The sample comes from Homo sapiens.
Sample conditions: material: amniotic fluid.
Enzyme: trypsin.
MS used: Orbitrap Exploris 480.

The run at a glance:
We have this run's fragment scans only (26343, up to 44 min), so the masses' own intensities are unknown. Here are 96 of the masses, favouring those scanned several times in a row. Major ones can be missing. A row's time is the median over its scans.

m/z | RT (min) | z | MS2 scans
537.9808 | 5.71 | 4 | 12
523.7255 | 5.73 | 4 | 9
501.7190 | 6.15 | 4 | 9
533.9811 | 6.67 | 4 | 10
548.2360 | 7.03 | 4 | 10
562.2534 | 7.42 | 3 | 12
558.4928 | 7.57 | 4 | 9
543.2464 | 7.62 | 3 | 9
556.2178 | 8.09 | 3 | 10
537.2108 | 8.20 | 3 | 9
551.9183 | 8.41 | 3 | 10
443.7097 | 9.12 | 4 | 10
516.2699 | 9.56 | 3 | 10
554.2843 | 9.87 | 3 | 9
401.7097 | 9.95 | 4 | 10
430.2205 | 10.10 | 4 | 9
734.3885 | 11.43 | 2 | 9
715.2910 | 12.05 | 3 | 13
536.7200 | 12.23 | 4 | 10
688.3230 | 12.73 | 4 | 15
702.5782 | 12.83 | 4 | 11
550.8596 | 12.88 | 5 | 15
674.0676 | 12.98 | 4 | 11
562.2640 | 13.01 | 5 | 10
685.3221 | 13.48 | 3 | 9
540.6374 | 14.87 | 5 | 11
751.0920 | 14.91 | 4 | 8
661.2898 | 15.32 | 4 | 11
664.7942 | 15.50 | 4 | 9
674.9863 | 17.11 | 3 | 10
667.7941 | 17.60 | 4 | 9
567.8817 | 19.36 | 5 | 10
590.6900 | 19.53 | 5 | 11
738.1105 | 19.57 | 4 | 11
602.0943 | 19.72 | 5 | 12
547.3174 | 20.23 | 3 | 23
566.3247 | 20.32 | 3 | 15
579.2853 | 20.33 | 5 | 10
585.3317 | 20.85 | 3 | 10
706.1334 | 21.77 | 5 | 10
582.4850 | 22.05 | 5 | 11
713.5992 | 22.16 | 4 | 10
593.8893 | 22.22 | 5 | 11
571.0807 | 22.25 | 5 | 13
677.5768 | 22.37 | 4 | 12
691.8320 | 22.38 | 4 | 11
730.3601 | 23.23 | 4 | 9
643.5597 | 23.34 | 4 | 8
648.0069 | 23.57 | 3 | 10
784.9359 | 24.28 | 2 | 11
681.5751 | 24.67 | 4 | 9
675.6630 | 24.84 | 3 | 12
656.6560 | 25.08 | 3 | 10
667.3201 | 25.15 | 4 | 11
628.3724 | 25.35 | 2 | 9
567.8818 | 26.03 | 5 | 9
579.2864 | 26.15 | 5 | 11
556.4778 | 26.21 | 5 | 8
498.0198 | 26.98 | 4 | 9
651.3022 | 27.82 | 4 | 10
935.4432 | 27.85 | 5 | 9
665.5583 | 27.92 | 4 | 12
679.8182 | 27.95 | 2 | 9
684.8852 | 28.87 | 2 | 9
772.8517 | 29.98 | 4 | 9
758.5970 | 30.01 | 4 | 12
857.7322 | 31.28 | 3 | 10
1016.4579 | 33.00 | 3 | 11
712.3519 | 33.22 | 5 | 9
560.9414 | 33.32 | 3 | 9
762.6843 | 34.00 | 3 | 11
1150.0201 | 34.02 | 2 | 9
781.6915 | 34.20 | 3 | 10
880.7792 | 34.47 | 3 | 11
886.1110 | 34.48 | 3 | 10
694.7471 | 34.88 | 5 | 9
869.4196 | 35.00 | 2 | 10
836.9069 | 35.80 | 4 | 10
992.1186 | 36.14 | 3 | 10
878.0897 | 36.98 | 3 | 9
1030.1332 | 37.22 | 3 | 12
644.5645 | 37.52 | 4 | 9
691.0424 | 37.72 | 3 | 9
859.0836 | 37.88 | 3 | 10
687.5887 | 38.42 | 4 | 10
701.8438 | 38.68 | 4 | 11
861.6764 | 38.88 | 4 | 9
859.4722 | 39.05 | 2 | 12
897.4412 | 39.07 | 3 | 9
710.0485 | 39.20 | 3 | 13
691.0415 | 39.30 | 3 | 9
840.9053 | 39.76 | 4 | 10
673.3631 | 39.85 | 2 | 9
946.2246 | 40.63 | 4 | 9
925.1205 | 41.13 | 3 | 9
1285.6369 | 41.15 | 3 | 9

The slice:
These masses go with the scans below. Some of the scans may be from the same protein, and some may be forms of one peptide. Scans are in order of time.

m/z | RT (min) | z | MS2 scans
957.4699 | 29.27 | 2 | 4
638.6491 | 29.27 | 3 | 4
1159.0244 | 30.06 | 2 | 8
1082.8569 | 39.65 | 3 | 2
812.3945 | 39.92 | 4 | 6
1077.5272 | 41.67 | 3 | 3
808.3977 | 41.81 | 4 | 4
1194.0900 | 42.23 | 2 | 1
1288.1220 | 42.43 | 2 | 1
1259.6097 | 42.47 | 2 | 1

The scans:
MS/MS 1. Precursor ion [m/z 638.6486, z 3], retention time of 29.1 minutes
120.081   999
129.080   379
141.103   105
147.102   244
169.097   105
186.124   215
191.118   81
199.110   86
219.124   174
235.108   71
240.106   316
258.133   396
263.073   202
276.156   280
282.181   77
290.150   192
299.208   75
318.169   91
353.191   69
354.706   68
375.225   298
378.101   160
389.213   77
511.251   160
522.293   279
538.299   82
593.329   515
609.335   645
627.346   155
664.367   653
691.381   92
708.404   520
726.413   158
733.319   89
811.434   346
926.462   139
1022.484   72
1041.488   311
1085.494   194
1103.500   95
Labelled peaks:
y2	276.156
y3	375.225
y4	522.293
y5	593.329
y6	664.367
y7	811.434
y8	926.462
y9	1041.488
b5	627.346
b6	726.413
b9	1103.500
b4-18	538.299
b5-18	609.335
b6-18	708.404
b6-18^2	354.706
b9-18	1085.494
int FAA	290.150
int KAV	299.208
Imm-F	120.081
Best match: [Carbamidomethyl]-EQLKAVM[Oxidation]DDFAAFVEK [30%]; or EQLK[Carbamidomethyl]AVM[Oxidation]DDFAAFVEK [25%]; or E[Carbamidomethyl]QLKAVM[Oxidation]DDFAAFVEK [15%]; or none of these [30%]
Same sequence; the site is what is uncertain.
Protein: Albumin (ALB, P02768), if the peptide is right

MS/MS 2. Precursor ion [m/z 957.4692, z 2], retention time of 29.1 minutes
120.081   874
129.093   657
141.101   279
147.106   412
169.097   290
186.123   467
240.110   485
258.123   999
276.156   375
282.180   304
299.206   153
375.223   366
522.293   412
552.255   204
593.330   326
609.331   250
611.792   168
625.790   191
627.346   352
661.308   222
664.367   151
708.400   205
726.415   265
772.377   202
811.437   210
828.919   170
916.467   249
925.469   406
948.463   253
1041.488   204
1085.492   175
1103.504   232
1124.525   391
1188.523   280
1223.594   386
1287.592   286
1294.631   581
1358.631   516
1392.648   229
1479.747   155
Labelled peaks:
y2	276.156
y3	375.223
y4	522.293
y5	593.330
y6	664.367
y7	811.437
y9	1041.488
y10	1188.523
y11	1287.592
y12	1358.631
y13^2	772.377
y14^2	828.919
b5	627.346
b6	726.415
b9	1103.504
b9^2	552.255
b10^2	625.790
b11^2	661.308
b12	1392.648
y10-64	1124.525
y11-64	1223.594
y12-64	1294.631
y13-64	1479.747
b5-18	609.331
b6-18	708.400
b9-18	1085.492
prec-64^2	925.469
prec-18^2	948.463
int LK[Carbamidomethyl]	299.206
Imm-F	120.081
Best match: EQLK[Carbamidomethyl]AVM[Oxidation]DDFAAFVEK [90%]
Protein: Albumin (ALB, P02768)

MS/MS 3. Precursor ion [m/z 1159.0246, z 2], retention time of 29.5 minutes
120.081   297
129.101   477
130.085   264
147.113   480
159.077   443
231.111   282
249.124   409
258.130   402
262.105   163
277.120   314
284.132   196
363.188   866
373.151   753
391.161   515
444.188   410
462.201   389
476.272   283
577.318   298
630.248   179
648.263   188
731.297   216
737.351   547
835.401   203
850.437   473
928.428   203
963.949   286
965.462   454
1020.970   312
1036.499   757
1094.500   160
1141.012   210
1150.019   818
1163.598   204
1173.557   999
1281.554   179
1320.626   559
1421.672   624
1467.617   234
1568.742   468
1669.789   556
Labelled peaks:
y1	147.113
y3	363.188
y4	476.272
y5	577.318
y6	737.351
y7	850.437
y8	965.462
y9	1036.499
y10	1173.557
y11	1320.626
y12	1421.672
y13	1568.742
y14	1669.789
y14^2	835.401
y15^2	928.428
y16^2	963.949
y17^2	1020.970
y18^2	1094.500
b2	277.120
b3	391.161
b4	462.201
b5	648.263
b10	1281.554
b12	1467.617
y1-18	129.101
y1-17	130.085
b3-18	373.151
b4-18	444.188
b5-18	630.248
b6-18	731.297
a2	249.124
prec-18^2	1150.019
Imm-F	120.081
Best match: EFNAE[Carbamidomethyl]TFTFHADIC[Carbamidomethyl]TLSEK [90%]
Protein: Albumin (ALB, P02768)

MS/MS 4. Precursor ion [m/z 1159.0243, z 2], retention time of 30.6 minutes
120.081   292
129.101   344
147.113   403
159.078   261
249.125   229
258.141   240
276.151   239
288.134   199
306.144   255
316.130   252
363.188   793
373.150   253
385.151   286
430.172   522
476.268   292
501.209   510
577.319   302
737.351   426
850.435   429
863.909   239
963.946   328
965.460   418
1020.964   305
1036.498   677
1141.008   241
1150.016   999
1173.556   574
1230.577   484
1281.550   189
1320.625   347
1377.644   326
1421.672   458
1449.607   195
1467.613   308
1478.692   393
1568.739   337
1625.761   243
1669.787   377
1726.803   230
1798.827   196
Labelled peaks: none made
Best match: none found

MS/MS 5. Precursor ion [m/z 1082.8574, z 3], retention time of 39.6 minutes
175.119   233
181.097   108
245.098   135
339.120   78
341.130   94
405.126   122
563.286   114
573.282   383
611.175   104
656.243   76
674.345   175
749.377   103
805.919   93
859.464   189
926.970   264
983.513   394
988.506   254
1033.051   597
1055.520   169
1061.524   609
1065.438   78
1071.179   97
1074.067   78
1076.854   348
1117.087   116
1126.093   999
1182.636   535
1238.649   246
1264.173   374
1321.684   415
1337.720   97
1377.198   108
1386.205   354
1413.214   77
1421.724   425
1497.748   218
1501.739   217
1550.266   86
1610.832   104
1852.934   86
Labelled peaks:
y1	175.119
y6	674.345
y7	859.464
y8	988.506
y9^2	563.286
y10	1238.649
y11	1337.720
y12	1497.748
y12^2	749.377
y13	1610.832
y13^2	805.919
y15	1852.934
y15^2	926.970
y16^2	983.513
y17^2	1033.051
y19^2	1126.093
y20^2	1182.636
y21^2	1264.173
y22^2	1321.684
y23^2	1386.205
y24^2	1421.724
y25^2	1501.739
y26^2	1550.266
b2	245.098
b3	405.126
y18-17^2	1074.067
y19-18^2	1117.087
y23-18^2	1377.198
y24-17^2	1413.214
b2-64	181.097
b3-64	341.130
prec-64^3	1061.524
prec-18^3	1076.854
Best match: M[Oxidation]PC[Carbamidomethyl]AEDYLSVVLNQLC[Carbamidomethyl]VLHEK[Carbamidomethyl]TPVSDR [85%]; or MP[Oxidation]C[Carbamidomethyl]AEDYLSVVLNQLC[Carbamidomethyl]VLHEK[Carbamidomethyl]TPVSDR [5%]
Same sequence; the site is what is uncertain.
Protein: Albumin (ALB, P02768)

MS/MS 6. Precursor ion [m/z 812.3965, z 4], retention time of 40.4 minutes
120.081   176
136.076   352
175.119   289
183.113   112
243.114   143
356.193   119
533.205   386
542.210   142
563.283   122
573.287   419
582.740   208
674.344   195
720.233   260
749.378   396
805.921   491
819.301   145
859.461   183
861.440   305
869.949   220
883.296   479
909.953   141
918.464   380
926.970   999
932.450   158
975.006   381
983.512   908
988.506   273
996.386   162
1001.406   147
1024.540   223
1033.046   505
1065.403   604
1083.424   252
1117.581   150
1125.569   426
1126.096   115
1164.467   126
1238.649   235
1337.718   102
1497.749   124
Same neutral mass as scan 5, in a different charge state. Recurring here: that scan's y11, y12, y12^2, y13^2, y15^2, y16^2, y17^2 and y19^2.
Labelled peaks:
y1	175.119
y6	674.344
y7	859.461
y8	988.506
y9	1125.569
y9^2	563.283
y10	1238.649
y11	1337.718
y12	1497.749
y12^2	749.378
y13^2	805.921
y14^2	869.949
y15^2	926.970
y16^2	983.512
y17^2	1033.046
y19^2	1126.096
b6	720.233
b7	883.296
b8	996.386
y14-17^2	861.440
y15-17^2	918.464
y16-17^2	975.006
y17-17^2	1024.540
y19-17^2	1117.581
b7-64	819.301
b9-18	1065.403
b10-18	1164.467
int LNQ	356.193
Imm-Y	136.076
Best match: M[Oxidation]PC[Carbamidomethyl]AEDYLSVVLNQLC[Carbamidomethyl]VLHEK[Carbamidomethyl]TPVSDR [85%]; or none of these [15%]
Protein: Albumin (ALB, P02768)

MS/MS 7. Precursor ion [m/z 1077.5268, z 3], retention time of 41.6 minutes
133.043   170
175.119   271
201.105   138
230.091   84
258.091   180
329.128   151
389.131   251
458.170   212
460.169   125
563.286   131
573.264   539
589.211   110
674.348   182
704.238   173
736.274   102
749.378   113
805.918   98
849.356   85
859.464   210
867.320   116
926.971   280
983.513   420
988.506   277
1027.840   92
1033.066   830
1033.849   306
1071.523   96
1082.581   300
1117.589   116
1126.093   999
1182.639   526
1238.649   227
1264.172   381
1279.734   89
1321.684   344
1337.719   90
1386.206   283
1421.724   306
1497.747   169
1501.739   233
Against scan 5, the neutral mass is about 15.99 Da lighter. Shared peaks include that scan's y16^2, y19^2, y20^2, y21^2, y22^2, y23^2, y24^2 and y25^2. Shifted by that mass: scan 5's b3 to 389.131.
Labelled peaks:
y1	175.119
y6	674.348
y7	859.464
y8	988.506
y9^2	563.286
y10	1238.649
y11	1337.719
y12	1497.747
y12^2	749.378
y13^2	805.918
y15^2	926.971
y16^2	983.513
y18^2	1082.581
y19^2	1126.093
y20^2	1182.639
y21^2	1264.172
y22^2	1321.684
y23^2	1386.206
y24^2	1421.724
y25^2	1501.739
y26^3	1033.849
b3	389.131
b4	460.169
b5	589.211
b6	704.238
y19-17^2	1117.589
a2	201.105
prec-18^3	1071.523
int PC[Carbamidomethyl]	258.091
int PC[Carbamidomethyl]A	329.128
int PC[Carbamidomethyl]AE	458.170
Imm-C(cam)	133.043
Best match: MPC[Carbamidomethyl]AEDYLSVVLNQLC[Carbamidomethyl]VLHEK[Carbamidomethyl]TPVSDR [90%]
Protein: Albumin (ALB, P02768)

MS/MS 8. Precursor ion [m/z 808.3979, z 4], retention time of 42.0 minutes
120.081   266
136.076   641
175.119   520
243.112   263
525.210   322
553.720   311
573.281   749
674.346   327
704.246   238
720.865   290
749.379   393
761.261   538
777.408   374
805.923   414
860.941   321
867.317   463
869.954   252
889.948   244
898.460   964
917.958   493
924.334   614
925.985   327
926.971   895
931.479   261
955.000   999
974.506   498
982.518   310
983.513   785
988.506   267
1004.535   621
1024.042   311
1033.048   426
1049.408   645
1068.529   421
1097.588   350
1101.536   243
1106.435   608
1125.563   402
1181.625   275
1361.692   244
Labelled peaks:
y1	175.119
y6	674.346
y8	931.479
y9	1068.529
y10	1181.625
y12^2	720.865
y13^2	777.408
y15^2	898.460
y16^2	955.000
y17^2	1004.535
y19^2	1097.588
b6	761.261
b7	924.334
y15-17^2	889.948
b9-18	1106.435
Imm-Y	136.076
Best match: [Carbamidomethyl]-MPC[Carbamidomethyl]AEDYLSVVLNQLC[Carbamidomethyl]VLHEKTPVSDR [30%]; or M[Carbamidomethyl]PC[Carbamidomethyl]AEDYLSVVLNQLC[Carbamidomethyl]VLHEKTPVSDR [15%]; or MPC[Carbamidomethyl]AE[Carbamidomethyl]DYLSVVLNQLC[Carbamidomethyl]VLHEKTPVSDR [15%]; or MPC[Carbamidomethyl]AED[Carbamidomethyl]YLSVVLNQLC[Carbamidomethyl]VLHEKTPVSDR [10%]; or none of these [30%]
Same sequence; the site is what is uncertain.
Protein: Albumin (ALB, P02768), if the peptide is right

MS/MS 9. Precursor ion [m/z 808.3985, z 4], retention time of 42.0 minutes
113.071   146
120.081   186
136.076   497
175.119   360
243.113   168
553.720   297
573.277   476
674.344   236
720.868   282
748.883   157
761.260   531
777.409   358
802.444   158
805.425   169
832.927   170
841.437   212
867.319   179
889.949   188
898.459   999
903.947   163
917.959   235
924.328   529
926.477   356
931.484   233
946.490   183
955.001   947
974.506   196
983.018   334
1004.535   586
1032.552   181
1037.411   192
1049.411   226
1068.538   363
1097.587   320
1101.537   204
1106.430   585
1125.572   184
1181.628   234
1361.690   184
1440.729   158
Labelled peaks:
y1	175.119
y6	674.344
y7	802.444
y8	931.484
y9	1068.538
y10	1181.628
y12	1440.729
y12^2	720.868
y13^2	777.409
y14^2	841.437
y15^2	898.459
y16^2	955.001
y17^2	1004.535
y19^2	1097.587
b6	761.260
b7	924.328
b8	1037.411
y14-17^2	832.927
y15-17^2	889.949
y16-17^2	946.490
b9-18	1106.430
Imm-Y	136.076
Best match: [Carbamidomethyl]-MPC[Carbamidomethyl]AEDYLSVVLNQLC[Carbamidomethyl]VLHEKTPVSDR [35%]; or M[Carbamidomethyl]PC[Carbamidomethyl]AEDYLSVVLNQLC[Carbamidomethyl]VLHEKTPVSDR [20%]; or MPC[Carbamidomethyl]AE[Carbamidomethyl]DYLSVVLNQLC[Carbamidomethyl]VLHEKTPVSDR [10%]; or MPC[Carbamidomethyl]AED[Carbamidomethyl]YLSVVLNQLC[Carbamidomethyl]VLHEKTPVSDR [5%]; or none of these [30%]
Same sequence; the site is what is uncertain.
Protein: Albumin (ALB, P02768), if the peptide is right

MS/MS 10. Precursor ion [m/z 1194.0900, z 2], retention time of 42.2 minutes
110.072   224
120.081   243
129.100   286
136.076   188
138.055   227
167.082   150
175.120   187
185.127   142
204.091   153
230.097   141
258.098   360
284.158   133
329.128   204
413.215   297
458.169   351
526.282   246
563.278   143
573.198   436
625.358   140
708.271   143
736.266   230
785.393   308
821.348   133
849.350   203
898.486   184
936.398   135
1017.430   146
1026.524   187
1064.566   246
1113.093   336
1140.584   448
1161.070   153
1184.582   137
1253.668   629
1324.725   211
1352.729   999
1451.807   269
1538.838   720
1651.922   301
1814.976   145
Labelled peaks:
y3	413.215
y5	625.358
y6	785.393
y7	898.486
y8	1026.524
y9	1140.584
y10	1253.668
y11	1352.729
y12	1451.807
y13	1538.838
y14	1651.922
y15	1814.976
b3	329.128
b4	458.169
b5	573.198
b6	736.266
b7	849.350
b9-18	1017.430
a2	230.097
a6	708.271
a7	821.348
Imm-H	110.072
Imm-Y	136.076
Best match: PC[Carbamidomethyl]AEDYLSVVLNQLC[Carbamidomethyl]VLHEK [99%]
Protein: Albumin (ALB, P02768)

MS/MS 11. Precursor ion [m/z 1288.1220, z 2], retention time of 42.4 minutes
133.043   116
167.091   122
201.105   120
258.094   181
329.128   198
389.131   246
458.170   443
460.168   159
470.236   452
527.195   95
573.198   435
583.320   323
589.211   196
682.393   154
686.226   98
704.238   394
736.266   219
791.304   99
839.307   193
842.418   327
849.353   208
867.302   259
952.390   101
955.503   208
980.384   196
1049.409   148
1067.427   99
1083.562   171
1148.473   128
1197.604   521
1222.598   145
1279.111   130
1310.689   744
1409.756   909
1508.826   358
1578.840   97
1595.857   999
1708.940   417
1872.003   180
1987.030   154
Compared with scan 7, the neutral mass is about 655.33 Da lighter. Recurring here: that scan's b3, b4, b5 and b6. Shifted by that mass: scan 7's y10 to 583.320 (y4 here), y11 to 682.393 (y5 here), y12 to 842.418 (y6 here).
Labelled peaks:
y3	470.236
y4	583.320
y5	682.393
y6	842.418
y7	955.503
y8	1083.562
y9	1197.604
y10	1310.689
y11	1409.756
y12	1508.826
y13	1595.857
y14	1708.940
y15	1872.003
y16	1987.030
y20^2	1222.598
b3	389.131
b4	460.168
b5	589.211
b6	704.238
b7	867.302
b8	980.384
b9	1067.427
y13-17	1578.840
b6-18	686.226
b9-18	1049.409
b10-18	1148.473
a2	201.105
a7	839.307
a8	952.390
prec-18^2	1279.111
int PC[Carbamidomethyl]A	329.128
int PC[Carbamidomethyl]AE	458.170
int PC[Carbamidomethyl]AED	573.198
int PC[Carbamidomethyl]AEDY	736.266
Imm-C(cam)	133.043
Best match: MPC[Carbamidomethyl]AEDYLSVVLNQLC[Carbamidomethyl]VLH[Carbamidomethyl]EK [60%]; or MPC[Carbamidomethyl]AEDYLSVVLNQLC[Carbamidomethyl]VLHE[Carbamidomethyl]K [15%]; or none of these [25%]
Same sequence; the site is what is uncertain.
Protein: Albumin (ALB, P02768), if the peptide is right

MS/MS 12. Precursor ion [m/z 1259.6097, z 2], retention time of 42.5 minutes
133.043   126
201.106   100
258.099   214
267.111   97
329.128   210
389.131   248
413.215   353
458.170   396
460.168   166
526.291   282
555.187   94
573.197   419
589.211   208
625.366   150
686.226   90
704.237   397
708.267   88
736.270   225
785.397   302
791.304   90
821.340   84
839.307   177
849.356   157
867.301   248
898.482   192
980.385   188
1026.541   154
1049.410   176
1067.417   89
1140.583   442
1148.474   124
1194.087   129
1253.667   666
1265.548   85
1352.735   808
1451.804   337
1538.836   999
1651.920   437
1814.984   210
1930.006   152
Against scan 10, the neutral mass is about 131.04 Da heavier. Recurring here: scan 10's y8, y9, y10, y11, y12, y13, y14 and y15. Shifted by that mass: that scan's b3 to 460.168 (b4 here), b4 to 589.211 (b5 here), b5 to 704.237 (b6 here), b6 to 867.301 (b7 here), b7 to 980.385 (b8 here).
Labelled peaks:
y3	413.215
y5	625.366
y6	785.397
y7	898.482
y8	1026.541
y9	1140.583
y10	1253.667
y11	1352.735
y12	1451.804
y13	1538.836
y14	1651.920
y15	1814.984
y16	1930.006
y20^2	1194.087
b3	389.131
b4	460.168
b5	589.211
b6	704.237
b7	867.301
b8	980.385
b9	1067.417
b11	1265.548
b6-18	686.226
b9-18	1049.410
b10-18	1148.474
a2	201.106
a7	839.307
int HE	267.111
int PC[Carbamidomethyl]A	329.128
int PC[Carbamidomethyl]AE	458.170
int PC[Carbamidomethyl]AED	573.197
Imm-C(cam)	133.043
Best match: MPC[Carbamidomethyl]AEDYLSVVLNQLC[Carbamidomethyl]VLHEK [99%]
Protein: Albumin (ALB, P02768)

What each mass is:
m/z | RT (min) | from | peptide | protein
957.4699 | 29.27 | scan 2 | EQLK[Carbamidomethyl]AVM[Oxidation]DDFAAFVEK | ALB
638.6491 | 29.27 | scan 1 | [Carbamidomethyl]-EQLKAVM[Oxidation]DDFAAFVEK (only a guess) | ALB, if the peptide is right
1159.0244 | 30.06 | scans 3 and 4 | EFNAE[Carbamidomethyl]TFTFHADIC[Carbamidomethyl]TLSEK | ALB
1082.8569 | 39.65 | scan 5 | M[Oxidation]PC[Carbamidomethyl]AEDYLSVVLNQLC[Carbamidomethyl]VLHEK[Carbamidomethyl]TPVSDR (site uncertain) | ALB
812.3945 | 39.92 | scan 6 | M[Oxidation]PC[Carbamidomethyl]AEDYLSVVLNQLC[Carbamidomethyl]VLHEK[Carbamidomethyl]TPVSDR | ALB
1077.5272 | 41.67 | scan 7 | MPC[Carbamidomethyl]AEDYLSVVLNQLC[Carbamidomethyl]VLHEK[Carbamidomethyl]TPVSDR | ALB
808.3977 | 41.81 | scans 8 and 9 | [Carbamidomethyl]-MPC[Carbamidomethyl]AEDYLSVVLNQLC[Carbamidomethyl]VLHEKTPVSDR (only a guess) | ALB, if the peptide is right
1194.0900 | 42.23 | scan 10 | PC[Carbamidomethyl]AEDYLSVVLNQLC[Carbamidomethyl]VLHEK | ALB
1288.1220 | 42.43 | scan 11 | MPC[Carbamidomethyl]AEDYLSVVLNQLC[Carbamidomethyl]VLH[Carbamidomethyl]EK (uncertain) | ALB, if the peptide is right
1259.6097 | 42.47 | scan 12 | MPC[Carbamidomethyl]AEDYLSVVLNQLC[Carbamidomethyl]VLHEK | ALB

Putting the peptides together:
- Scans 2, 3, 5, 6, 7, 10 and 12: 5 peptides of Albumin (ALB, P02768). These scans cover residues 470-496, 525-543 and 566-581 of its 609 residues. Scans 1, 8, 9 and 11 may belong here too.